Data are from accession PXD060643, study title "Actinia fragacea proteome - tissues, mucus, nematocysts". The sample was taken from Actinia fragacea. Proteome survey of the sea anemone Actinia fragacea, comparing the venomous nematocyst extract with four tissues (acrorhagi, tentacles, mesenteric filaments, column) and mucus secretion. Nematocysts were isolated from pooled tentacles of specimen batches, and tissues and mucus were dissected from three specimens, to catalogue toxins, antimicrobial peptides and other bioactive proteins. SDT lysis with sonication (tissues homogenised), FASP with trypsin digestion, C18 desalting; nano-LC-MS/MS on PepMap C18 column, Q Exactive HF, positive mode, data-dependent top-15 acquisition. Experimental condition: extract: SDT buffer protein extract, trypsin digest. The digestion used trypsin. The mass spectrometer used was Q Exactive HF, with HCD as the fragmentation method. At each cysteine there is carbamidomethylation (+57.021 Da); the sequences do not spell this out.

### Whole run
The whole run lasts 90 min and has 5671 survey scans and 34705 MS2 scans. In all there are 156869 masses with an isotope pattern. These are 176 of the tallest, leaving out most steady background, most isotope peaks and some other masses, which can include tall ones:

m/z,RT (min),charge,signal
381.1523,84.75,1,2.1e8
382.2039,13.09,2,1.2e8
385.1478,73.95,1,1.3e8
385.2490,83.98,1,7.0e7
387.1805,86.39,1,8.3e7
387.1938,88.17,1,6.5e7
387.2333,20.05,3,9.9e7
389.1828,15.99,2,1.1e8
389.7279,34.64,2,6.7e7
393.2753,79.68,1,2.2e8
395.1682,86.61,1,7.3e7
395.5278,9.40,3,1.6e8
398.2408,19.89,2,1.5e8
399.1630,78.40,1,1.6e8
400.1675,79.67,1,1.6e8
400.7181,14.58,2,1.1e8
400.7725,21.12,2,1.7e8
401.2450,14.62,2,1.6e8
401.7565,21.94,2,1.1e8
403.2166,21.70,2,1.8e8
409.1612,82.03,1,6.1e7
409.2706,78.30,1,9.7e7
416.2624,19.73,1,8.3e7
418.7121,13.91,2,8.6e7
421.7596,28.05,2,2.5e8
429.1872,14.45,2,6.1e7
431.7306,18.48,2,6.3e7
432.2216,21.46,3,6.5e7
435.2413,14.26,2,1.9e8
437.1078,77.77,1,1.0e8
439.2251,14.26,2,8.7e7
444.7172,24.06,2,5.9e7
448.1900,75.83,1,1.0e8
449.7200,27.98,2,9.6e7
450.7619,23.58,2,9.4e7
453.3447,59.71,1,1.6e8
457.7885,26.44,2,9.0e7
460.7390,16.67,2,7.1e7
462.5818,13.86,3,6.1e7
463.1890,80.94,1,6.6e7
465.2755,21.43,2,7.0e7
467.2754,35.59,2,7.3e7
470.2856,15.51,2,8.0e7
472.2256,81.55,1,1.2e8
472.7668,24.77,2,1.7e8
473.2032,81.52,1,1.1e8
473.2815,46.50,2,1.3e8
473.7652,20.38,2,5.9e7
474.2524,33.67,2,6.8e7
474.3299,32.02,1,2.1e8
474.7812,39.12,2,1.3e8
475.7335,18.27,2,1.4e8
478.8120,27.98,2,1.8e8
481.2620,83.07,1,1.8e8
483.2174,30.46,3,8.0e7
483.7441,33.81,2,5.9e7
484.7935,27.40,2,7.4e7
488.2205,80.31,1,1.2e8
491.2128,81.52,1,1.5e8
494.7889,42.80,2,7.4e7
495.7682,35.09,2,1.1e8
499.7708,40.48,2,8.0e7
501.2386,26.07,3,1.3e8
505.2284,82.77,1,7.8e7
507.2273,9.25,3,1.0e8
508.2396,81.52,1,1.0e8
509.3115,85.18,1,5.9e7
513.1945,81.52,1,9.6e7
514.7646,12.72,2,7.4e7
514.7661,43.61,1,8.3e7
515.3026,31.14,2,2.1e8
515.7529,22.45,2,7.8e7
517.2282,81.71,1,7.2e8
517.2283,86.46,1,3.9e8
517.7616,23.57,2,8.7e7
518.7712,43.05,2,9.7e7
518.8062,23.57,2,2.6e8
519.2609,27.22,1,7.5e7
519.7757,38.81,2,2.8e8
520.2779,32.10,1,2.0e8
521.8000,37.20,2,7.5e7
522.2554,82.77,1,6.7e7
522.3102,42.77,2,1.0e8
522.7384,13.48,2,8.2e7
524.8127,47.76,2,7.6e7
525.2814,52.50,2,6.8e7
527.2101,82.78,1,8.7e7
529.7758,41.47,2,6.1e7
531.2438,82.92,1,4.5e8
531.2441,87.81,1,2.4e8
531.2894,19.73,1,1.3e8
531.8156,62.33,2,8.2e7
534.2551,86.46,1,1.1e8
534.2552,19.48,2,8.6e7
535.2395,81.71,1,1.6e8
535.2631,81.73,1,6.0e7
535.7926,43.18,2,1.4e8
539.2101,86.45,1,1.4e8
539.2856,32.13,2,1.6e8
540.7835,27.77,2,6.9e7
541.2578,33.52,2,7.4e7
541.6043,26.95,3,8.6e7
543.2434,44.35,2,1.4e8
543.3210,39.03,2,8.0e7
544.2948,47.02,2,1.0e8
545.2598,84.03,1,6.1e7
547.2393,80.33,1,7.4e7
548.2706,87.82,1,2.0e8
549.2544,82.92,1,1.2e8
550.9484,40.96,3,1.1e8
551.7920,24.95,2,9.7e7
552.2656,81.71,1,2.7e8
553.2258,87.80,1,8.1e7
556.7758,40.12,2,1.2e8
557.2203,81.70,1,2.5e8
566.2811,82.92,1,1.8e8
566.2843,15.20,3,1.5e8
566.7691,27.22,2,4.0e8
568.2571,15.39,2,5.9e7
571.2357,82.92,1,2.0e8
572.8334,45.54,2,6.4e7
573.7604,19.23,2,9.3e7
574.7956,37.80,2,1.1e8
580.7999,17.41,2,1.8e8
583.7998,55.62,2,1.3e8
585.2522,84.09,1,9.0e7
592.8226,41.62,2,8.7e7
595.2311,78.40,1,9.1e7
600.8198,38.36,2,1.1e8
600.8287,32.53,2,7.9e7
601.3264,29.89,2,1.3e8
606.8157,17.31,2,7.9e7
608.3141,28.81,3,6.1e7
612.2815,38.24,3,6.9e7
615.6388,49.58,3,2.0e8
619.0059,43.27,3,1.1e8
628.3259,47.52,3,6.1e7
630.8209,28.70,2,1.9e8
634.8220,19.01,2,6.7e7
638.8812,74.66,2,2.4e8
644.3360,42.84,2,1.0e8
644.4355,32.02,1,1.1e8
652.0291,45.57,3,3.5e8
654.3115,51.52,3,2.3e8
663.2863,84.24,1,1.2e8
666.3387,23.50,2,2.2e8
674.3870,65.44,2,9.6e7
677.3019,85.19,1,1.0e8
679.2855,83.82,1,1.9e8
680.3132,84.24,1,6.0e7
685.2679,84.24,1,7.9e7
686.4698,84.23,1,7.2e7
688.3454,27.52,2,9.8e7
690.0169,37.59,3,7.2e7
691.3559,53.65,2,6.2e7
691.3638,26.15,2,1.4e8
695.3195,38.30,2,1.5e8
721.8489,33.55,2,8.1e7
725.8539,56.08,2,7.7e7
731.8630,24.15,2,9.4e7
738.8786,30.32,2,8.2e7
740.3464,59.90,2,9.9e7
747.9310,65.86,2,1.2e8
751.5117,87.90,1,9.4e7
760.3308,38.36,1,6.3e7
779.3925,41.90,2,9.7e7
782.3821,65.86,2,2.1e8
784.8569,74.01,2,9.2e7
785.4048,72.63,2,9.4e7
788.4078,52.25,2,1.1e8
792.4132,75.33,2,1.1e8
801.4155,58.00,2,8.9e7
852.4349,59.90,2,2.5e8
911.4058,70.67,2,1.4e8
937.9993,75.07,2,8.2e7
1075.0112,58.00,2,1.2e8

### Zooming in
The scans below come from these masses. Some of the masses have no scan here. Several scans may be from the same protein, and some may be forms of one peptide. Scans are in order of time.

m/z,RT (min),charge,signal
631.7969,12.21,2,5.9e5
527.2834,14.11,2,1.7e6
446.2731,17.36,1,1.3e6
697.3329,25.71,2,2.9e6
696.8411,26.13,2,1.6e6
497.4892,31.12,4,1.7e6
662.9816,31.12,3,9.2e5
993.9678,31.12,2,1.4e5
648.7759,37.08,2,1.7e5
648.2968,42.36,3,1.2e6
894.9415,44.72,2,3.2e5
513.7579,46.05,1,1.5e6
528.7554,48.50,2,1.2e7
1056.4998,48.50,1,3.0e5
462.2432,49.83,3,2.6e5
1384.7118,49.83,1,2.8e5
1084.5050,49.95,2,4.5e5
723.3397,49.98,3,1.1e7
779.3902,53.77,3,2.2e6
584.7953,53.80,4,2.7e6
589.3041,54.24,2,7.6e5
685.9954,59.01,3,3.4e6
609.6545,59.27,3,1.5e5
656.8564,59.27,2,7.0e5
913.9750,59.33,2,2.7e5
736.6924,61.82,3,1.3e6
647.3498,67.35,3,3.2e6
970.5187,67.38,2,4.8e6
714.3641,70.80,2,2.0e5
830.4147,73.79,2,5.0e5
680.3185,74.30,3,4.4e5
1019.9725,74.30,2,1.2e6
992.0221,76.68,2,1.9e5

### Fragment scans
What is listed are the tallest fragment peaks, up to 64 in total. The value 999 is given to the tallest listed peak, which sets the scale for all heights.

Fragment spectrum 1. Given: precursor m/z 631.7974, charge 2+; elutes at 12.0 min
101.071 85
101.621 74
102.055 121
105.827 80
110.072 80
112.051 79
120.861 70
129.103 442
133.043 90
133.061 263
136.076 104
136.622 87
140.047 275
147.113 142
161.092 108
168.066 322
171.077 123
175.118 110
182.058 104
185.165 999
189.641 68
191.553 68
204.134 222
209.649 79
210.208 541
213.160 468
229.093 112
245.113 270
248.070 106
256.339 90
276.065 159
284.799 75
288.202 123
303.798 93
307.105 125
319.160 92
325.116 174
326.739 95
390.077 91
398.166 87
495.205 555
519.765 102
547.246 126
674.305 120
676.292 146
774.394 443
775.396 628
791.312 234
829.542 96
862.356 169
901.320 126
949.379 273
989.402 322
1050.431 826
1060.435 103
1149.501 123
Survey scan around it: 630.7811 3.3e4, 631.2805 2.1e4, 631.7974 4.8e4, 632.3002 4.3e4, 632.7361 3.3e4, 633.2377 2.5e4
Fragment matches: 185.165 a2; 1050.431 y10; 213.160 b2; 129.103 y1-H2O; 949.379 y9; 791.312 y7; 204.134 y2; 862.356 y8; 676.292 y6; 147.113 y1; 547.246 y5; 1149.501 y11; 102.055 Imm-E; 319.160 y3
Rank 1: LVTSADENNDGK - 99%
From: Reticulocalbin-3 (LOC116294961, A0A6P8HQ76, Actinia tenebrosa)

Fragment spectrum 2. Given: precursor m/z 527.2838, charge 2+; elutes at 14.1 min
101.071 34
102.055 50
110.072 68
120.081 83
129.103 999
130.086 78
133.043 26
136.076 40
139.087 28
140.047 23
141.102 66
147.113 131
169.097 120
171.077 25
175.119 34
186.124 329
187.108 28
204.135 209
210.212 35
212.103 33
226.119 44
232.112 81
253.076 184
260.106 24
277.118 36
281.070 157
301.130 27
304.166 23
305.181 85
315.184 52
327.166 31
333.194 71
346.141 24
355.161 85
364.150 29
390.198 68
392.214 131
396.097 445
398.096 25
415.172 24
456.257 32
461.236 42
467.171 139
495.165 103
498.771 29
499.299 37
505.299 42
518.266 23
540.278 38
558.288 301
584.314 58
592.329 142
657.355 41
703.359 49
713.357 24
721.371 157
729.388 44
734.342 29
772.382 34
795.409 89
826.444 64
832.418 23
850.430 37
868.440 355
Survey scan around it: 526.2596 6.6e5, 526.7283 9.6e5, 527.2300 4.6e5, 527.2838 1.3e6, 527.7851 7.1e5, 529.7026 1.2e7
Fragment matches: 129.103 y1-H2O; 868.440 y8; 186.124 b2; 204.135 y2; 721.371 y7; 592.329 y6; 392.214 y4; 147.113 y1; 169.097 b2-NH3; 305.181 y3; 120.081 Imm-F; 130.086 y1-NH3; 333.194 b3; 315.184 b3-H2O; 102.055 Imm-E; 703.359 y7-H2O; 505.299 y5; 850.430 b8; 498.771 y9^2+; 364.150 int(FES); 187.108 y2-NH3; 346.141 int(FES-H2O); 832.418 b8-H2O
Rank 1: GKFESLSTGK - 99%
From: Uncharacterized protein LOC116305862 (LOC116305862, A0A6P8IX77, Actinia tenebrosa)

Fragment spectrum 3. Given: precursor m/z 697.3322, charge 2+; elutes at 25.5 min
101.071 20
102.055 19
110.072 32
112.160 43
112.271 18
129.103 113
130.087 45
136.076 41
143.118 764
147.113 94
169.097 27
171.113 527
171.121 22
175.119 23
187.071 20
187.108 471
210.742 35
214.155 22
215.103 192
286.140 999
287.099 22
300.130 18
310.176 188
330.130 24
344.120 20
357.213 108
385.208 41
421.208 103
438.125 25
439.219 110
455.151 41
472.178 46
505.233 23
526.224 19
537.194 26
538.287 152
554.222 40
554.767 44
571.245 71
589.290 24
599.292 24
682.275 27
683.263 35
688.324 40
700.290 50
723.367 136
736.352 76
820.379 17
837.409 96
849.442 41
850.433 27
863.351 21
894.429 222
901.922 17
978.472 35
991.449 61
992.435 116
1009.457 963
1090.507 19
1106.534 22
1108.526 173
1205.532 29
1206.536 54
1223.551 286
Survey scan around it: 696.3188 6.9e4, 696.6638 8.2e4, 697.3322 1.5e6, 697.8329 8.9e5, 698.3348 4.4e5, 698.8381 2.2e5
Fragment matches: 286.140 b3; 1009.457 y9; 143.118 a2; 171.113 b2; 187.108 int(VD-CO); 1223.551 y11; 894.429 y8; 215.103 int(VD); 310.176 y2; 1108.526 y10; 538.287 y4; 723.367 y6; 992.435 y9-NH3; 129.103 y1-H2O; 439.219 y3; 357.213 a4; 421.208 y3-H2O; 837.409 y7; 147.113 y1; 991.449 y9-H2O; 1206.536 y11-NH3; 130.087 y1-NH3; 554.767 y10^2+; 136.076 Imm-Y; 385.208 b4; 688.324 parent-H2O^2+; 1205.532 y11-H2O; 330.130 int(DVN[Deamidated]); 505.233 y9^2+; 287.099 int(N[Deamidated]GN); 101.071 Imm-Q; 344.120 int(N[Deamidated]GNG); 102.055 Imm-E; 1090.507 y10-H2O; 300.130 int(NGQ); 820.379 y7-NH3
Rank 1: AVDVN[Deamidated]GNGQVEYK - 99%
From: Calmodulin-like (LOC116300054, A0A6P8IDX1, Actinia tenebrosa)

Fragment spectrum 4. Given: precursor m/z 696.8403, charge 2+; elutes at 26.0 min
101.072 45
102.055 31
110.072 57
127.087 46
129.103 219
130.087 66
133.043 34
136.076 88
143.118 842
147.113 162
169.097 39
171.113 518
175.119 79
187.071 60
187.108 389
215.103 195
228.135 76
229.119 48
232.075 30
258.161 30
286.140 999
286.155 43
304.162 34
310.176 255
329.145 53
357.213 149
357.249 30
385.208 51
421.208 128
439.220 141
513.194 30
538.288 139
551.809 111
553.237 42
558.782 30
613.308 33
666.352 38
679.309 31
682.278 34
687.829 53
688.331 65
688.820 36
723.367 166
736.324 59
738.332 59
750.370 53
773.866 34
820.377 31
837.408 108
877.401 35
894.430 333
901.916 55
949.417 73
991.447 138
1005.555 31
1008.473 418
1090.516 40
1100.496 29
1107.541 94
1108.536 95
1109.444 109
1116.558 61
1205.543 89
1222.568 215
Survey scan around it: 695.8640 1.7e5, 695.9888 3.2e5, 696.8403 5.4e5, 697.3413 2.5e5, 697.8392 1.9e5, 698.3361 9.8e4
Compared with scan 3, this peptide measures about 0.98 Da lighter. Recurring here: that scan's b4, y1, y2, y3, y4, y6, y7 and y8. Moved by the same mass: that scan's y9 to 1008.473, y10 to 1107.541, y11 to 1222.568.
Fragment matches: 286.140 b3; 143.118 a2; 171.113 b2; 1008.473 y9; 187.108 int(VD-CO); 894.430 y8; 310.176 y2; 129.103 y1-H2O; 1222.568 y11; 215.103 int(VD); 723.367 y6; 147.113 y1; 357.213 a4; 439.220 y3; 538.288 y4; 991.447 y9-NH3; 421.208 y3-H2O; 837.408 y7; 1108.536 y10 13C; 1107.541 y10; 1205.543 y11-NH3; 136.076 Imm-Y; 228.135 int(QV); 130.087 y1-NH3; 688.331 parent-NH3^2+; 329.145 int(DVN); 385.208 b4; 229.119 int(VE); 101.072 Imm-Q; 1090.516 y10-NH3; 666.352 y5; 877.401 y8-NH3; 102.055 Imm-E; 820.377 y7-NH3
Rank 1: AVDVNGNGQVEYK - 99%
From: Calmodulin-like (LOC116300054, A0A6P8IDX1, Actinia tenebrosa)

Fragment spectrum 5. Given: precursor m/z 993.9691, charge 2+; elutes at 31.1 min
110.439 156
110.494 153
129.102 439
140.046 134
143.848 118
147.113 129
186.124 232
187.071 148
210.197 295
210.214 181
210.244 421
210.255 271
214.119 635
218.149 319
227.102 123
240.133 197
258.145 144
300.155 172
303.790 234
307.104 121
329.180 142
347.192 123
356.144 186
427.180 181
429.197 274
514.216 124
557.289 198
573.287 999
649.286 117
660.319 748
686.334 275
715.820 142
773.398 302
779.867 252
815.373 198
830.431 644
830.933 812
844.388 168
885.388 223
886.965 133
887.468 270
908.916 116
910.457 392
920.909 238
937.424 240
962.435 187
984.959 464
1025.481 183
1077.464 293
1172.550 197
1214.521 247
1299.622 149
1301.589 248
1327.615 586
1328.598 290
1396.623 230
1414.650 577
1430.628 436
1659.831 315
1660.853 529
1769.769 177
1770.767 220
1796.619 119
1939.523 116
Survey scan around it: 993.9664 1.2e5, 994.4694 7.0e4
Fragment matches: 573.287 y5; 660.319 y6; 1327.615 b11; 1414.650 b12; 984.959 parent-H2O^2+; 129.102 y1-H2O; 1430.628 y12; 910.457 y8; 218.149 y2; 773.398 y7; 1077.464 b9; 686.334 b6; 429.197 b4; 779.867 y13^2+; 1301.589 y11; 1214.521 b10; 937.424 y16^2+; 920.909 b16^2+; 1396.623 b12-H2O; 885.388 b15^2+; 1770.767 b15 13C; 557.289 b5; 815.373 b7; 240.133 int(EK-H2O); 1172.550 y10; 962.435 b8; 356.144 int(PEE); 1025.481 y9; 427.180 int(PEEA); 1769.769 b15; 300.155 b3; 844.388 y14^2+; 187.071 int(GE); 258.145 int(EK); 329.180 y3-H2O; 715.820 y12^2+; 147.113 y1; 347.192 y3; 227.102 int(PE); 908.916 y15^2+
Rank 1: LGEEKEEFDHLSPEEAK - 99%
From: Reticulocalbin-3 (LOC116294961, A0A6P8HQ76, Actinia tenebrosa)

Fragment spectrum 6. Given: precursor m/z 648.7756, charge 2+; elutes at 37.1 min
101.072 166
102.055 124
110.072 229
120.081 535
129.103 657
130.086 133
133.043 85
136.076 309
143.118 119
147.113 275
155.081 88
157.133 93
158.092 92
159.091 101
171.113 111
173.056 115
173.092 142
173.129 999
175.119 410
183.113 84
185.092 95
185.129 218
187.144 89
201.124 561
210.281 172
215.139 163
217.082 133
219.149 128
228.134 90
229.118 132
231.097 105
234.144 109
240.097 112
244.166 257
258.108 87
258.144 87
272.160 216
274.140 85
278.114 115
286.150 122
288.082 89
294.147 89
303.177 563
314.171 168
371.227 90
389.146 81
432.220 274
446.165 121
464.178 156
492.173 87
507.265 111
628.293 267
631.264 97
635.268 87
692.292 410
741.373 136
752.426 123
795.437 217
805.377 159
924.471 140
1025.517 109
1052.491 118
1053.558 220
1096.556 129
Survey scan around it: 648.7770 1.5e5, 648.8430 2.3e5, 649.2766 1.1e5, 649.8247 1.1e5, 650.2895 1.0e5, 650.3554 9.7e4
Fragment matches: 129.103 y1-H2O; 120.081 Imm-F; 692.292 y6; 147.113 y1; 628.293 y6-CH4SO; 805.377 y7; 464.178 a5; 741.373 y7-CH4SO; 130.086 y1-NH3; 102.055 Imm-E; 173.056 b2; 288.082 b3; 294.147 y2; 635.268 y5; 492.173 b5
Rank 1: N[Deamidated]GDGFIGPDEM[Oxidation]K - 98%
From: Calmodulin-like (LOC116300054, A0A6P8IDX1, Actinia tenebrosa)

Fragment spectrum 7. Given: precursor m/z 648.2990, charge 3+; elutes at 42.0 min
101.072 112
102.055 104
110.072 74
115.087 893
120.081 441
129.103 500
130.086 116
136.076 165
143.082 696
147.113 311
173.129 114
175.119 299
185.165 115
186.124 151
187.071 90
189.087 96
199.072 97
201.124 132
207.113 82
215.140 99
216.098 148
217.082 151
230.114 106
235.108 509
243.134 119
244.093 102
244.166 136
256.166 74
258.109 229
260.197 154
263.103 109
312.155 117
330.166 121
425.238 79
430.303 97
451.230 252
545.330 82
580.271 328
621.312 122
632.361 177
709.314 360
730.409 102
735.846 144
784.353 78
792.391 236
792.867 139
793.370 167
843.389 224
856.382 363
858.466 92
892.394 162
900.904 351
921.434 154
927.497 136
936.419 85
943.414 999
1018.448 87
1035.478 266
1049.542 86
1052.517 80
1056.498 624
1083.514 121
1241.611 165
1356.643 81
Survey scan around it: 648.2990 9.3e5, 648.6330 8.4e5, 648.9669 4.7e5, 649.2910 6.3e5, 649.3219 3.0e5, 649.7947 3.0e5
Fragment matches: 943.414 y7; 115.087 a2; 143.082 b2; 1056.498 y8; 235.108 int(SF); 120.081 Imm-F; 856.382 y6; 709.314 y5; 900.904 y15^2+; 580.271 y4; 175.119 y1; 451.230 y3; 258.109 b3; 843.389 y14^2+; 793.370 y13^2+ 13C; 1241.611 y10; 892.394 y15-NH3^2+; 186.124 int(GK); 217.082 int(DT); 216.098 int(TN); 735.846 y12^2+; 792.867 y13^2+; 201.124 int(IS); 621.312 y10^2+; 173.129 int(IS-CO); 230.114 a3; 102.055 Imm-E; 199.072 int(DT-H2O); 189.087 int(DT-CO); 187.071 int(AD); 936.419 y16^2+; 207.113 int(SF-CO); 1356.643 y11; 784.353 y13-NH3^2+
Rank 1: AADTNNDGKISFEEFER - 99%
From: Calmodulin-like (LOC116300054, A0A6P8IDX1, Actinia tenebrosa)

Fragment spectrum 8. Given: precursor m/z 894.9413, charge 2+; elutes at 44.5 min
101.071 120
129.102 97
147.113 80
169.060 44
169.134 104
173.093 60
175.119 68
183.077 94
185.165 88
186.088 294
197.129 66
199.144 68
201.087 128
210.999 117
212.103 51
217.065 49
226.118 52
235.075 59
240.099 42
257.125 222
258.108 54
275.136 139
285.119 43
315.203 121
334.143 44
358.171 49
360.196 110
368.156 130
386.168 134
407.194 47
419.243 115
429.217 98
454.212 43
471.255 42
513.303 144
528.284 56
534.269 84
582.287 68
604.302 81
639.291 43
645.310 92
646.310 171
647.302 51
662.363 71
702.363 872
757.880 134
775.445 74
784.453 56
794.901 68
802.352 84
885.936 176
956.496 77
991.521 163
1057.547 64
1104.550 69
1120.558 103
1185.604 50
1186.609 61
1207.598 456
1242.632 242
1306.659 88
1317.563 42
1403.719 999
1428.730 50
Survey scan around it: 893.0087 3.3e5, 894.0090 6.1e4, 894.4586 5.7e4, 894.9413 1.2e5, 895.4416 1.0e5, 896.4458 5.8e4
Fragment matches: 1403.719 y12; 702.363 y12^2+; 1207.598 y10; 186.088 int(GQ); 257.125 int(AGQ); 885.936 parent-H2O^2+; 991.521 y8; 386.168 b4; 757.880 y13-NH3^2+; 368.156 b4-H2O; 201.087 b2; 101.071 Imm-Q; 419.243 y3; 169.134 int(PV-CO); 1120.558 y9; 183.077 b2-H2O; 1306.659 y11; 534.269 y4; 604.302 y10^2+; 775.445 y6; 662.363 y5; 582.287 b6; 794.901 y14^2+; 175.119 y1; 197.129 int(PV); 173.093 a2; 258.108 b3; 226.118 int(QP); 358.171 a4; 240.099 b3-H2O
Rank 1: EAGQPVSESELKDMIR - 99%
From: Calmodulin-like (LOC116300054, A0A6P8IDX1, Actinia tenebrosa)

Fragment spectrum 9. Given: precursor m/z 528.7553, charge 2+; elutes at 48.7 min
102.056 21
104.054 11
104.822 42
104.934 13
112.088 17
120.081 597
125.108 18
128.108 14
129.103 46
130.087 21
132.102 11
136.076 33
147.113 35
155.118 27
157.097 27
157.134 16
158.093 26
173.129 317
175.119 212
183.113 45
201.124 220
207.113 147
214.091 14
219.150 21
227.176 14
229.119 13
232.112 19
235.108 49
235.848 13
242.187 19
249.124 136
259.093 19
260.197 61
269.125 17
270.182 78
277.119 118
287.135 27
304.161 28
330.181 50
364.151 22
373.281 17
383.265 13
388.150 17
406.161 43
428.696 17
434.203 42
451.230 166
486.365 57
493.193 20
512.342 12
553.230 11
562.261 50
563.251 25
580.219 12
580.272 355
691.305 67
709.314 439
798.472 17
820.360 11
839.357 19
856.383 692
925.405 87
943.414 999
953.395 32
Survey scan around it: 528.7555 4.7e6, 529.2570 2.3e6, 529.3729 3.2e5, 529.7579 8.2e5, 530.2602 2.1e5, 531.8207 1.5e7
Against scan 7, this peptide measures about 886.38 Da lighter. Shared peaks include scan 7's y1, y3, y4, y5, y6 and y7.
Fragment matches: 943.414 y7; 856.383 y6; 120.081 Imm-F; 709.314 y5; 580.272 y4; 173.129 a2; 201.124 b2; 175.119 y1; 451.230 y3; 207.113 int(SF-CO); 249.124 int(FE-CO); 277.119 int(FE); 925.405 y7-H2O; 691.305 y5-H2O; 562.261 y4-H2O; 330.181 b3-H2O; 235.108 int(SF); 183.113 b2-H2O; 406.161 int(FEE); 434.203 y3-NH3; 304.161 y2; 287.135 y2-NH3; 158.093 y1-NH3; 563.251 y4-NH3; 364.151 int(SFE); 102.056 Imm-E; 493.193 int(SFEE); 259.093 int(EE); 839.357 y6-NH3; 112.088 Imm-R-NH3; 388.150 int(FEE-H2O); 428.696 y6^2+; 553.230 int(FEEF)
Rank 1: ISFEEFER - 99%
From: Calmodulin-like (LOC116300054, A0A6P8IDX1, Actinia tenebrosa)

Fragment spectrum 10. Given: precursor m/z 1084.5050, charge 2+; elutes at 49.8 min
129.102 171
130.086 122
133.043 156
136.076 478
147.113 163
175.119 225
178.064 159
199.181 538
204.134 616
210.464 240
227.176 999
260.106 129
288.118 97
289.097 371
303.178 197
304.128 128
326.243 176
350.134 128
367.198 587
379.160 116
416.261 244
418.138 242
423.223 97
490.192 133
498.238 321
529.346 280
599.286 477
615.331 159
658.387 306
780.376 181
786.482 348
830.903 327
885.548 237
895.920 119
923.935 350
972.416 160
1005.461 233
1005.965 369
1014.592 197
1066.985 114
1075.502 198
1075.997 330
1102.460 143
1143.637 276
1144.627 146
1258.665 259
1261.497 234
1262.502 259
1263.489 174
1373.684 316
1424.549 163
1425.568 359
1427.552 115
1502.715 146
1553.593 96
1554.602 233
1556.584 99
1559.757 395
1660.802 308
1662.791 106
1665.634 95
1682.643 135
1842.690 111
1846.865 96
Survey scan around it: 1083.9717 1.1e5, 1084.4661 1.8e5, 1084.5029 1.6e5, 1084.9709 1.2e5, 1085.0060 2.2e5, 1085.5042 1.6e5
Fragment matches: 227.176 int(LL); 199.181 int(LL-CO); 136.076 Imm-Y; 1559.757 y13; 1005.965 y17^2+ 13C; 923.935 y16^2+; 786.482 y6; 1075.997 parent-NH3^2+; 830.903 y14^2+; 1373.684 y11; 1660.802 y14; 658.387 y5; 529.346 y4; 1143.637 y9; 1258.665 y10; 416.261 y3; 885.548 y7; 1005.461 y17^2+; 175.119 y1; 1075.502 parent-H2O^2+; 303.178 y2; 1014.592 y8; 780.376 y13^2+; 1502.715 y12; 490.192 b5-H2O; 350.134 int(YGE); 304.128 b3-H2O; 379.160 b4; 288.118 int(GET); 1846.865 y16
Rank 1: GTYGETGEDDEEVKELLQR - 99%
From: Reticulocalbin-3 (LOC116294961, A0A6P8HQ76, Actinia tenebrosa)

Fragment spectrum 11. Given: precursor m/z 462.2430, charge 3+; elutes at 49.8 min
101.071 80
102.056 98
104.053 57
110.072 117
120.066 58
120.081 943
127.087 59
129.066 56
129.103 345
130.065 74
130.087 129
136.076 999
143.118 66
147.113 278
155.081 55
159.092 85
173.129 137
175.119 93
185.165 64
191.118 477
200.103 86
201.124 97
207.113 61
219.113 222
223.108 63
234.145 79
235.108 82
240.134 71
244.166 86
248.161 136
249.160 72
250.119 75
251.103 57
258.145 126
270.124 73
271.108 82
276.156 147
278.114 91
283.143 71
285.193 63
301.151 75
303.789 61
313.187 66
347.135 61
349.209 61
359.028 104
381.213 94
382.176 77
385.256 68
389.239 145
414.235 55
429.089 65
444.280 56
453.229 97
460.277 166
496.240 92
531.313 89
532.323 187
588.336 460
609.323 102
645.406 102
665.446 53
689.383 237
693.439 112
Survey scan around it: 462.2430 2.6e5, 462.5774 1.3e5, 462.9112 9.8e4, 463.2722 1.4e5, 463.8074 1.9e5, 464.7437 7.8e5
Fragment matches: 136.076 Imm-Y; 120.081 Imm-F; 191.118 a2; 588.336 y6; 129.103 y1-H2O; 147.113 y1; 689.383 y7; 219.113 b2; 460.277 y4; 276.156 y2; 389.239 y3; 130.087 y1-NH3; 258.145 y2-H2O; 102.056 Imm-E; 531.313 y5; 200.103 int(GAA); 101.071 int(GA-CO); 382.176 b3; 301.151 int(TGAA); 313.187 int(GAAL); 223.108 int(YS-CO); 251.103 int(YS); 129.066 int(GA)
Rank 1: AFYSNLTGAALEK - 99%
From: Calmodulin-like (LOC116300054, A0A6P8IDX1, Actinia tenebrosa)

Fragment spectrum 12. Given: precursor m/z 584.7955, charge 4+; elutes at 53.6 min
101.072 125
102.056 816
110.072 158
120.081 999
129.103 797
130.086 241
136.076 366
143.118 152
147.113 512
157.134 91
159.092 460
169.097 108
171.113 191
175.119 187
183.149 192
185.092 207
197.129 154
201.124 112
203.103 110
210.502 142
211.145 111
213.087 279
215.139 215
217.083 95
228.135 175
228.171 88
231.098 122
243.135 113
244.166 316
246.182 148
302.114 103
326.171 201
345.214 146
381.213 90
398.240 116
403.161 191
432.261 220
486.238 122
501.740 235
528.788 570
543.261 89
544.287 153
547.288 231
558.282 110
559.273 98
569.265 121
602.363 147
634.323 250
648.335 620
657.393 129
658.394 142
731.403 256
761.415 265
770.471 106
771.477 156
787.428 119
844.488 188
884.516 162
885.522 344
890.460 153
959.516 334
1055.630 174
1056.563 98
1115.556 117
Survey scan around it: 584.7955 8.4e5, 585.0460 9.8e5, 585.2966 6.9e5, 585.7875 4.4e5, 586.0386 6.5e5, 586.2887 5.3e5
Fragment matches: 102.056 Imm-E; 129.103 y1-H2O; 648.335 y5; 147.113 y1; 159.092 Imm-W; 761.415 y6; 130.086 y1-NH3; 501.740 b9^2+; 547.288 y4; 432.261 y3; 326.171 b3-NH3; 403.161 int(TDW); 890.460 y7; 246.182 y2; 1115.556 b10; 211.145 b2-NH3; 558.282 b10^2+; 559.273 b5; 381.213 y6^2+; 228.171 b2
Rank 1: KVDTDKDEAITTEELTDWVK - 99%
From: Reticulocalbin-3 (LOC116294961, A0A6P8HQ76, Actinia tenebrosa)

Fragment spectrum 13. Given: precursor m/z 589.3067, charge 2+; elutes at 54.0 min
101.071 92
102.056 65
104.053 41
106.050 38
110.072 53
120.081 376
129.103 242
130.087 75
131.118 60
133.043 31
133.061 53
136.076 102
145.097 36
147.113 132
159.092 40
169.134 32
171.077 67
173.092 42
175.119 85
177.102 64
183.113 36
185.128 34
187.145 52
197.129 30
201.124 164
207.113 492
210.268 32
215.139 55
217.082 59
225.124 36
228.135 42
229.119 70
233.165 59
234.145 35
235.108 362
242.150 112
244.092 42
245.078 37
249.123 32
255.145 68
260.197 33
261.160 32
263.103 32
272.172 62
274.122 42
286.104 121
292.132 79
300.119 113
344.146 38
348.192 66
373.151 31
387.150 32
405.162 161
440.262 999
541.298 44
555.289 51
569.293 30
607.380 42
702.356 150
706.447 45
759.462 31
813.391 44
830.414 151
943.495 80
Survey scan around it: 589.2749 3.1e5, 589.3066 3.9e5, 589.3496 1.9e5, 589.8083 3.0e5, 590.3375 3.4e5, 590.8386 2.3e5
Fragment matches: 440.262 y4; 207.113 a2; 120.081 Imm-F; 235.108 b2; 830.414 y7; 702.356 y6; 242.150 int(LQ); 101.071 Imm-Q; 175.119 y1; 943.495 y8; 255.145 y2-NH3; 348.192 b3; 272.172 y2; 233.165 int(FL-CO); 555.289 y5; 813.391 y7-NH3; 261.160 int(FL); 263.103 int(FD)
Rank 1: SFLQFDPAPR - 99%
From: Serine/threonine-protein phosphatase (LOC116308487, A0A6P8J538, Actinia tenebrosa)

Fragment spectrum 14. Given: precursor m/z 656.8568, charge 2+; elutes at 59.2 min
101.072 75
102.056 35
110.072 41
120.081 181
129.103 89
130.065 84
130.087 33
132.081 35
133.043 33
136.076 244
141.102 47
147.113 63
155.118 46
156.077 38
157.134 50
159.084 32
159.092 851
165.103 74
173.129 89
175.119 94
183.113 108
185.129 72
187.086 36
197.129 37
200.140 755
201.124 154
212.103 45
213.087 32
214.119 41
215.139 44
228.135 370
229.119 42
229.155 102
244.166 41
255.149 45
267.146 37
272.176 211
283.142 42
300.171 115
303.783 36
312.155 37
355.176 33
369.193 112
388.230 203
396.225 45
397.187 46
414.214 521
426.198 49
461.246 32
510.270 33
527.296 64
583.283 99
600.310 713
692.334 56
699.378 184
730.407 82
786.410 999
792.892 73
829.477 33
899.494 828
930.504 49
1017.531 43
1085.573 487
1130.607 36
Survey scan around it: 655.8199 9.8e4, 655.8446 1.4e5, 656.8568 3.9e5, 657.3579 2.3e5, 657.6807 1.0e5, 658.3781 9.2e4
Fragment matches: 786.410 y7; 159.092 Imm-W; 899.494 y8; 200.140 a2; 600.310 y5; 414.214 b3; 1085.573 y9; 228.135 b2; 272.176 int(LW-CO); 388.230 y3; 699.378 y6; 201.124 int(LS); 300.171 int(LW); 183.113 int(LS-H2O); 583.283 y5-NH3; 175.119 y1; 173.129 int(LS-CO); 527.296 b4; 426.198 int(VPDN); 397.187 b3-NH3; 214.119 int(NV); 197.129 int(VP); 312.155 int(VPD); 510.270 b4-NH3; 213.087 int(PD)
Rank 1: NLWLSVPDNVR - 99%
From: Enoyl-CoA delta isomerase 1, mitochondrial (LOC116295374, A0A6P8HUE9, Actinia tenebrosa)

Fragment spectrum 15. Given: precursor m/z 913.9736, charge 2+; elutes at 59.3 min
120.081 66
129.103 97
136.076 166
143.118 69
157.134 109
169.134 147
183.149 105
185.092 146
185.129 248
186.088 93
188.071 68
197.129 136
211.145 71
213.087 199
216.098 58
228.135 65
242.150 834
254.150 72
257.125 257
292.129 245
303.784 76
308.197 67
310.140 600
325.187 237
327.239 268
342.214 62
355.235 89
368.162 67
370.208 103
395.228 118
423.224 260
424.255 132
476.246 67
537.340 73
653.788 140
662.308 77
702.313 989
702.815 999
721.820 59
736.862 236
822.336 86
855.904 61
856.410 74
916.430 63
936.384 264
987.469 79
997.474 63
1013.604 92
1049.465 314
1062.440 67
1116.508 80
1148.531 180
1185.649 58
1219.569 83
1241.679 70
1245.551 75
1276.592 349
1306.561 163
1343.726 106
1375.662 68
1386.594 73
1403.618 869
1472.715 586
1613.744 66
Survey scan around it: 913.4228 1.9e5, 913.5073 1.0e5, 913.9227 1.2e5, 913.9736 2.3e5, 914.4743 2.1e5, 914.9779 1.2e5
Fragment matches: 242.150 b3; 1472.715 y15; 1276.592 y13; 1049.465 y10; 327.239 a4; 936.384 y9; 185.129 b2; 325.187 int(PVGA); 736.862 y15^2+; 1148.531 y11; 424.255 int(PVGAV); 157.134 a2; 129.103 y1-H2O; 355.235 b4; 822.336 y8; 1219.569 y12; 662.308 y7; 537.340 int(PVGAVI); 254.150 int(PVG); 1375.662 y14; 476.246 y5; 228.135 int(VGA); 216.098 int(TGG)
Rank 1: ALGLPVGAVINCADNTGGK - 99%
From: Large ribosomal subunit protein uL14 (LOC116295442, A0A6P8HUQ6, Actinia tenebrosa)

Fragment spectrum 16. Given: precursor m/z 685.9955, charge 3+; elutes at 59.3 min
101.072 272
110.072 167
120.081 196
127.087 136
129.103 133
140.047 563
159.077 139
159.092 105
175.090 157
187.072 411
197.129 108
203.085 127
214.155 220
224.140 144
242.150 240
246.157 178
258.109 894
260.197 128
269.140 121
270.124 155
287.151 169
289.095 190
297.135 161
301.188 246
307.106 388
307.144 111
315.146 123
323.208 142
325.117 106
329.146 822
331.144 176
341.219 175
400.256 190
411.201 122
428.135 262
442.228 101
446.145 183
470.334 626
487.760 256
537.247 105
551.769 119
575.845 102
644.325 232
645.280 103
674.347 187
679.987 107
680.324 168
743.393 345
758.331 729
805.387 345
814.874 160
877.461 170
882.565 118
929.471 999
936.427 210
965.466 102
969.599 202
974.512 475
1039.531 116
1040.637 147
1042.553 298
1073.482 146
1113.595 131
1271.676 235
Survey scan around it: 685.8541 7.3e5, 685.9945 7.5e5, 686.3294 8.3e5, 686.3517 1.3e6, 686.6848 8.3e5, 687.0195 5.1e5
Fragment matches: 758.331 y13^2+; 805.387 y7; 101.072 a1; 936.427 y8; 674.347 y6; 246.157 y2; 287.151 a2; 680.324 parent-H2O^3+ 13C; 110.072 Imm-H; 297.135 b2-H2O; 814.874 y14^2+; 1073.482 y9; 315.146 b2; 411.201 b3-NH3; 551.769 b9-H2O^2+; 679.987 parent-H2O^3+; 537.247 y9^2+; 159.092 Imm-W; 645.280 y11^2+; 965.466 b8-H2O
Rank 1: QWILPETDHMMAVEEAR - 99%
From: Reticulocalbin-3 (LOC116294961, A0A6P8HQ76, Actinia tenebrosa)

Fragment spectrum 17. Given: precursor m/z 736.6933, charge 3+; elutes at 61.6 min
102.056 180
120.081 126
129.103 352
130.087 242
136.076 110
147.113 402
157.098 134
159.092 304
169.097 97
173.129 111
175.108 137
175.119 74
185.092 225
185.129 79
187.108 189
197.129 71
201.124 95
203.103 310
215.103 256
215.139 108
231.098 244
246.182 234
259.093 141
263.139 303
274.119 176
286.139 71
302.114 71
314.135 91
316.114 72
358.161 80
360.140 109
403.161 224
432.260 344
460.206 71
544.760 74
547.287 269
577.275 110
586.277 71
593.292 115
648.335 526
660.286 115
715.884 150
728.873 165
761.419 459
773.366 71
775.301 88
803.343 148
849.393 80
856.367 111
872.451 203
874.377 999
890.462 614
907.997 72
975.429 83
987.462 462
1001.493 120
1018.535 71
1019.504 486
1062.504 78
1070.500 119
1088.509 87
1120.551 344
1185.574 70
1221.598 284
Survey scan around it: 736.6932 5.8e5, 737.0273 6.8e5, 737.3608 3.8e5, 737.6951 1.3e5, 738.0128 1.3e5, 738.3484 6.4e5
Relative to scan 12, the neutral mass is about 128.09 Da lighter. Recurring here: scan 12's y1, y2, y3, y4, y5, y6 and y7. Shifted by that mass: scan 12's b10 to 987.462 (b9 here).
Fragment matches: 874.377 b8; 890.462 y7; 648.335 y5; 1019.504 y8; 987.462 b9; 761.419 y6; 147.113 y1; 129.103 y1-H2O; 432.260 y3; 1120.551 y9; 203.103 int(TT); 159.092 Imm-W; 1221.598 y10; 547.287 y4; 215.103 b2; 231.098 int(TE); 130.087 y1-NH3; 246.182 y2; 185.092 int(TT-H2O); 403.161 int(TDW); 872.451 y7-H2O; 187.108 a2; 102.056 Imm-E; 274.119 int(DW-CO); 803.343 b7; 259.093 int(EE); 175.108 int(TT-CO); 1001.493 y8-H2O; 1070.500 b10-H2O; 856.367 b8-H2O; 360.140 int(TEE); 215.139 int(IT); 1088.509 b10; 185.129 int(AI); 544.760 b10^2+; 316.114 int(DEA); 460.206 int(DTDK); 586.277 b11-H2O^2+; 302.114 int(DW); 197.129 int(IT-H2O)
Rank 1: VDTDKDEAITTEELTDWVK - 99%
From: Reticulocalbin-3 (LOC116294961, A0A6P8HQ76, Actinia tenebrosa)

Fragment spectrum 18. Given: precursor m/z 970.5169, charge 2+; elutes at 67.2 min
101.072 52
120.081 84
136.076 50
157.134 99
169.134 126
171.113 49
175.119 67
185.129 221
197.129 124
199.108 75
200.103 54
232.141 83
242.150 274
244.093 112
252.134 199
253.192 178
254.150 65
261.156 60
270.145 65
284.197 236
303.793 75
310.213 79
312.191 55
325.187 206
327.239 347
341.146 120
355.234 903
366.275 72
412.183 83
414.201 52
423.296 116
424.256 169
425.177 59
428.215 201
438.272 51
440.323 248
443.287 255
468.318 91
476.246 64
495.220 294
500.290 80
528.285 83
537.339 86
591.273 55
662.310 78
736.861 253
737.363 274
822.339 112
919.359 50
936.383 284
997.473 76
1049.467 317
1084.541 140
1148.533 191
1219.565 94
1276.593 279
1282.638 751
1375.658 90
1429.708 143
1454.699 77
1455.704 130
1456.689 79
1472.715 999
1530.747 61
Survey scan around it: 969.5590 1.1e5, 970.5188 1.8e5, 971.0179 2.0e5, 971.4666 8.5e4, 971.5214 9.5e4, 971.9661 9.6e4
Compared with scan 15, this peptide measures about 113.09 Da heavier. Shared peaks include that scan's y9, y10, y11, y12, y13, y14, y15 and y15^2+. Moved by the same mass: that scan's b3 to 355.234 (b4 here), b4 to 468.318 (b5 here).
Fragment matches: 1472.715 y15; 355.234 b4; 327.239 a4; 1049.467 y10; 936.383 y9; 1276.593 y13; 737.363 y15^2+ 13C; 242.150 int(ALG); 736.861 y15^2+; 440.323 a5; 284.197 int(LGL); 185.129 b2; 325.187 int(PVGA); 1148.533 y11; 424.256 int(PVGAV); 1455.704 y15-H2O 13C; 169.134 int(PV-CO); 197.129 int(PV); 822.339 y8; 157.134 a2; 1219.565 y12; 468.318 b5; 1375.658 y14; 537.339 int(PVGAVI); 310.213 int(LPV); 662.310 y7; 1454.699 y15-H2O; 254.150 int(PVG); 476.246 y5; 261.156 y3; 591.273 y6; 919.359 y9-NH3; 171.113 int(LG)
Rank 1: IALGLPVGAVINCADNTGGK - 98%
From: Large ribosomal subunit protein uL14 (LOC116295442, A0A6P8HUQ6, Actinia tenebrosa)

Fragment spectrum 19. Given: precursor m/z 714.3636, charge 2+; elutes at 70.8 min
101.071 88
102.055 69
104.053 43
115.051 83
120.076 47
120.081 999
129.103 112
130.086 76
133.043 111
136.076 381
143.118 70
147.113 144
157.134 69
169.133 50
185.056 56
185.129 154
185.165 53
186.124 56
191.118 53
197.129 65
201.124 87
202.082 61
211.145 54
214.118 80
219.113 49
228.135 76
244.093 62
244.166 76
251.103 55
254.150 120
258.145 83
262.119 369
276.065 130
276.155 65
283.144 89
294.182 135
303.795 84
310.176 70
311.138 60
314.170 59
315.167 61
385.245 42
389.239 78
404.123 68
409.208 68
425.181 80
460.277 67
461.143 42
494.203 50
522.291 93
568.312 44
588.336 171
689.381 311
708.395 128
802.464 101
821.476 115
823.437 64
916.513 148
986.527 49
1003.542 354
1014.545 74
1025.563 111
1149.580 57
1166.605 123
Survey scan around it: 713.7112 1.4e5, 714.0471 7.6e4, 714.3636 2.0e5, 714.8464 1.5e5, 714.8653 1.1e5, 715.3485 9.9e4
Relative to scan 11, this peptide measures about 43.01 Da heavier. Recurring here: that scan's y1, y2, y3, y4, y6 and y7. Shifted by that mass: that scan's b2 to 262.119, b3 to 425.181.
Fragment matches: 120.081 Imm-F; 136.076 Imm-Y; 262.119 b2; 1003.542 y10; 689.381 y7; 588.336 y6; 185.129 int(AL); 916.513 y9; 147.113 y1; 1166.605 y11; 129.103 y1-H2O; 802.464 y8; 283.144 int(FY-CO); 115.051 b1; 258.145 y2-H2O; 425.181 b3; 389.239 y3; 130.086 y1-NH3; 228.135 int(NL); 102.055 Imm-E; 157.134 int(AL-CO); 460.277 y4; 276.155 y2; 202.082 int(SN); 315.167 int(SNL); 311.138 int(FY); 314.170 int(ALE); 1149.580 y11-NH3; 251.103 int(YS); 494.203 b4-H2O
Rank 1: [Carbamyl]-AFYSNLTGAALEK - 80%
From: Calmodulin-like (LOC116300054, A0A6P8IDX1, Actinia tenebrosa), if the peptide is right

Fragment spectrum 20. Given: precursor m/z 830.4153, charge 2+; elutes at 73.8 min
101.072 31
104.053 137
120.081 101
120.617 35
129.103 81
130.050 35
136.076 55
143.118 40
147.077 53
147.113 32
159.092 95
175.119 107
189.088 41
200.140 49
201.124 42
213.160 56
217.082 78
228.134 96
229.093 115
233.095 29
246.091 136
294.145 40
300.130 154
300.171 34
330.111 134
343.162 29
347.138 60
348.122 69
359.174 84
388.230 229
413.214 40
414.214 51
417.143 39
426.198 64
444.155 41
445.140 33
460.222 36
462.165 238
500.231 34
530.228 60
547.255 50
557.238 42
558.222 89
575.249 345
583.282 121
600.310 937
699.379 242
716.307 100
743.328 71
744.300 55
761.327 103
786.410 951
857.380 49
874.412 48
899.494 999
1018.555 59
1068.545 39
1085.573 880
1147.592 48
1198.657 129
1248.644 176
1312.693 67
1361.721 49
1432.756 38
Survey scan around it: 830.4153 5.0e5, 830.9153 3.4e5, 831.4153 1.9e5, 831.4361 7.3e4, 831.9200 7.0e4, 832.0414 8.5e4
Compared with scan 14, this peptide measures about 347.12 Da heavier. Shared peaks include scan 14's y1, y3, y5, y6, y7, y8 and y9. Moved by the same mass: that scan's b2 to 575.249 (b5 here), b3 to 761.327 (b6 here), b4 to 874.412 (b7 here).
Fragment matches: 899.494 y8; 786.410 y7; 600.310 y5; 1085.573 y9; 575.249 b5; 699.379 y6; 462.165 b4; 388.230 y3; 104.053 Imm-M; 246.091 int(MN); 330.111 b3-H2O; 1198.657 y10; 583.282 y5-NH3; 175.119 y1; 761.327 b6; 228.134 int(NL); 159.092 Imm-W; 558.222 b5-NH3; 359.174 int(MNL); 217.082 b2; 348.122 b3; 1312.693 y11; 426.198 int(VPDN); 347.138 int(TMN); 744.300 b6-NH3; 414.214 int(NLW); 547.255 a5; 857.380 b7-NH3; 200.140 int(NL-CO); 874.412 b7; 557.238 b5-H2O; 201.124 int(LS); 444.155 b4-H2O; 189.088 a2; 1068.545 y9-NH3; 460.222 int(TMNL); 300.171 int(LW); 445.140 b4-NH3; 233.095 int(TM)
Rank 1: DTMNLWLSVPDNVR - 99%
From: Enoyl-CoA delta isomerase 1, mitochondrial (LOC116295374, A0A6P8HUE9, Actinia tenebrosa)

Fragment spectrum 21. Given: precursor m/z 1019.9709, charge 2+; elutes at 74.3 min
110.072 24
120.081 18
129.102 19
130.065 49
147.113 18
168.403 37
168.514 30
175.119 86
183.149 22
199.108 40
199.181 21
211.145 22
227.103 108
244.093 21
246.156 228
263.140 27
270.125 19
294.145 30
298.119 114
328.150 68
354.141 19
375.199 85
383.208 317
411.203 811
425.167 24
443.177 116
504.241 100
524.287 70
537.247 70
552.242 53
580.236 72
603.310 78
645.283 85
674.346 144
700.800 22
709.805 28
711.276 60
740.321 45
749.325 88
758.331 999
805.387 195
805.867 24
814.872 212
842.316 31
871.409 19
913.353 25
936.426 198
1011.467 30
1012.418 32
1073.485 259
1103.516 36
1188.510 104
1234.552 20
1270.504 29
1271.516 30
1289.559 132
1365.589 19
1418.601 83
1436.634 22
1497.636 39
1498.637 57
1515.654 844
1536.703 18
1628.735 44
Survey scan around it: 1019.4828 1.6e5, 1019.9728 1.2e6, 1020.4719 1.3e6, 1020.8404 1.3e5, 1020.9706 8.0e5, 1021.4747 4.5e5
Compared with scan 16, the neutral mass is about 17.04 Da lighter. The peaks in common include scan 16's y6, y7, y8, y9, y9^2+, y11^2+, y13^2+ and y14^2+.
Fragment matches: 758.331 y13^2+; 1515.654 y13; 411.203 b3; 383.208 a3; 1073.485 y9; 246.156 y2; 814.872 y14^2+; 936.426 y8; 805.387 y7; 674.346 y6; 1289.559 y11; 443.177 int(PETD); 298.119 b2; 227.103 int(PE); 1188.510 y10; 504.241 y4; 749.325 y13-H2O^2+; 175.119 y1; 645.283 y11^2+; 375.199 y3; 1418.601 y12; 603.310 y5; 580.236 int(PETDH); 524.287 b4; 537.247 y9^2+; 328.150 int(PET); 711.276 int(PETDHM); 1498.637 y13-NH3; 1628.735 y14; 199.108 int(PE-CO); 1497.636 y13-H2O; 1103.516 b9; 709.805 y12^2+; 110.072 Imm-H; 805.867 y14-H2O^2+; 211.145 int(LP); 1436.634 b12; 183.149 int(LP-CO); 700.800 y12-H2O^2+; 1234.552 b10; 1365.589 b11; 871.409 y15^2+; 270.125 a2; 354.141 int(TDH)
Rank 1: [Gln->pyro-Glu]-QWILPETDHMMAVEEAR - 99%
From: Reticulocalbin-3 (LOC116294961, A0A6P8HQ76, Actinia tenebrosa)

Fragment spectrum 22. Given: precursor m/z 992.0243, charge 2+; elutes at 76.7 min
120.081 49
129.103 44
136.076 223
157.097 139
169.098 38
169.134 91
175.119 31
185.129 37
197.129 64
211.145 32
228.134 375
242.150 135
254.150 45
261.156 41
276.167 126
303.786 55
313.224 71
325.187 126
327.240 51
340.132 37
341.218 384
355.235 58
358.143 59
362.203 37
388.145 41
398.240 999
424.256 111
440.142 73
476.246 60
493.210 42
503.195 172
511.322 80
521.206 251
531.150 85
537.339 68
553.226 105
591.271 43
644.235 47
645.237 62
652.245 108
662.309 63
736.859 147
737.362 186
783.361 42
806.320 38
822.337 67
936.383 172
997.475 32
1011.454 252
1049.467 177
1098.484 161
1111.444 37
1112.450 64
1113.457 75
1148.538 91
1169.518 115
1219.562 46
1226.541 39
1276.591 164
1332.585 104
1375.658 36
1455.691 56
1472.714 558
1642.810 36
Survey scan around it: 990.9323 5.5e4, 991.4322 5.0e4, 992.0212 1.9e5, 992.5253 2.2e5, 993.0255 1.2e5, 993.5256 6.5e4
Relative to scan 18, this peptide measures about 43.01 Da heavier. Shared peaks include that scan's y9, y10, y11, y12, y13, y14, y15 and y15^2+. Moved by the same mass: scan 18's b4 to 398.240, b5 to 511.322.
Fragment matches: 398.240 b4; 1472.714 y15; 341.218 b3; 228.134 b2; 737.362 y15^2+ 13C; 1049.467 y10; 936.383 y9; 1276.591 y13; 736.859 y15^2+; 157.097 b1; 242.150 int(ALG); 325.187 int(PVGA); 424.256 int(PVGAV); 1148.538 y11; 169.134 int(PV-CO); 511.322 b5; 313.224 a3; 537.339 int(PVGAVI); 822.337 y8; 197.129 int(PV); 662.309 y7; 476.246 y5; 355.235 int(ALGL); 1455.691 y15-NH3; 1219.562 y12; 254.150 int(PVG); 129.103 a1; 591.271 y6; 388.145 int(DNTG); 261.156 y3; 362.203 y4; 185.129 int(AL); 1642.810 y17; 1375.658 y14; 211.145 int(LP)
Rank 1: [Carbamyl]-IALGLPVGAVINCADNTGGK - 90%
From: Large ribosomal subunit protein uL14 (LOC116295442, A0A6P8HUQ6, Actinia tenebrosa)

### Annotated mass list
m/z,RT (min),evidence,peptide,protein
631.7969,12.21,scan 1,LVTSADENNDGK,Reticulocalbin-3 (A0A6P8HQ76)
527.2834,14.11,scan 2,GKFESLSTGK,Uncharacterized protein LOC116305862 (A0A6P8IX77)
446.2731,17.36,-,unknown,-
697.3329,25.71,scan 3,AVDVN[Deamidated]GNGQVEYK,Calmodulin-like (A0A6P8IDX1)
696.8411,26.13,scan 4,AVDVNGNGQVEYK,Calmodulin-like (A0A6P8IDX1)
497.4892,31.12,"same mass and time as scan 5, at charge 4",LGEEKEEFDHLSPEEAK,Reticulocalbin-3 (A0A6P8HQ76)
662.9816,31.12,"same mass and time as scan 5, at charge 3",LGEEKEEFDHLSPEEAK,Reticulocalbin-3 (A0A6P8HQ76)
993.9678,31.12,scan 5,LGEEKEEFDHLSPEEAK,Reticulocalbin-3 (A0A6P8HQ76)
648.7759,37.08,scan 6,N[Deamidated]GDGFIGPDEM[Oxidation]K,Calmodulin-like (A0A6P8IDX1)
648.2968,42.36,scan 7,AADTNNDGKISFEEFER,Calmodulin-like (A0A6P8IDX1)
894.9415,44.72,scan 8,EAGQPVSESELKDMIR,Calmodulin-like (A0A6P8IDX1)
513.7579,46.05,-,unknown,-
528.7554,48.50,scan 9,ISFEEFER,Calmodulin-like (A0A6P8IDX1)
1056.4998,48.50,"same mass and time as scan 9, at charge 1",ISFEEFER,Calmodulin-like (A0A6P8IDX1)
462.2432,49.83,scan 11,AFYSNLTGAALEK,Calmodulin-like (A0A6P8IDX1)
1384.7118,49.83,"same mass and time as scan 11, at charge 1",AFYSNLTGAALEK,Calmodulin-like (A0A6P8IDX1)
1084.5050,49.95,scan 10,GTYGETGEDDEEVKELLQR,Reticulocalbin-3 (A0A6P8HQ76)
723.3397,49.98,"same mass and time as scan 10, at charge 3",GTYGETGEDDEEVKELLQR,Reticulocalbin-3 (A0A6P8HQ76)
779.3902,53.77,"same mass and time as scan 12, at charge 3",KVDTDKDEAITTEELTDWVK,Reticulocalbin-3 (A0A6P8HQ76)
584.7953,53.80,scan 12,KVDTDKDEAITTEELTDWVK,Reticulocalbin-3 (A0A6P8HQ76)
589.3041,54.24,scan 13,SFLQFDPAPR,Serine/threonine-protein phosphatase (A0A6P8J538)
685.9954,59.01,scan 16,QWILPETDHMMAVEEAR,Reticulocalbin-3 (A0A6P8HQ76)
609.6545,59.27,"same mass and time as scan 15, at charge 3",ALGLPVGAVINCADNTGGK,Large ribosomal subunit protein uL14 (A0A6P8HUQ6)
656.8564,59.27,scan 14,NLWLSVPDNVR,"Enoyl-CoA delta isomerase 1, mitochondrial (A0A6P8HUE9)"
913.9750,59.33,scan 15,ALGLPVGAVINCADNTGGK,Large ribosomal subunit protein uL14 (A0A6P8HUQ6)
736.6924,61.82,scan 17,VDTDKDEAITTEELTDWVK,Reticulocalbin-3 (A0A6P8HQ76)
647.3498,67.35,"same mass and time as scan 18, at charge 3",IALGLPVGAVINCADNTGGK,Large ribosomal subunit protein uL14 (A0A6P8HUQ6)
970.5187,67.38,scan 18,IALGLPVGAVINCADNTGGK,Large ribosomal subunit protein uL14 (A0A6P8HUQ6)
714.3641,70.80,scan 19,[Carbamyl]-AFYSNLTGAALEK (uncertain),"Calmodulin-like (A0A6P8IDX1), if the peptide is right"
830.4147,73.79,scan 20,DTMNLWLSVPDNVR,"Enoyl-CoA delta isomerase 1, mitochondrial (A0A6P8HUE9)"
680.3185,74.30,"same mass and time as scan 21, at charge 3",[Gln->pyro-Glu]-QWILPETDHMMAVEEAR,Reticulocalbin-3 (A0A6P8HQ76)
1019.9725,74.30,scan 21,[Gln->pyro-Glu]-QWILPETDHMMAVEEAR,Reticulocalbin-3 (A0A6P8HQ76)
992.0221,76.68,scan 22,[Carbamyl]-IALGLPVGAVINCADNTGGK,Large ribosomal subunit protein uL14 (A0A6P8HUQ6)

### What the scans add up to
- Scans 1, 5, 10, 12, 16, 17 and 21: 6 peptides of Reticulocalbin-3 (LOC116294961, A0A6P8HQ76, Actinia tenebrosa). These scans cover residues 55-71, 80-99, 133-151, 251-267 and 269-280 of its 310 residues.
- Scans 3, 4, 6, 7, 8, 9 and 11: 6 peptides of Calmodulin-like (LOC116300054, A0A6P8IDX1, Actinia tenebrosa). These scans cover residues 39-67, 96-107, 112-124 and 132-148 of its 155 residues. Scan 19 may belong here too.
- Scans 14 and 20: 2 peptides of Enoyl-CoA delta isomerase 1, mitochondrial (LOC116295374, A0A6P8HUE9, Actinia tenebrosa). These scans cover residues 231-244 of its 304 residues.
- Scans 15, 18 and 22: 2 peptides of Large ribosomal subunit protein uL14 (LOC116295442, A0A6P8HUQ6, Actinia tenebrosa). These scans cover residues 16-35 of its 140 residues.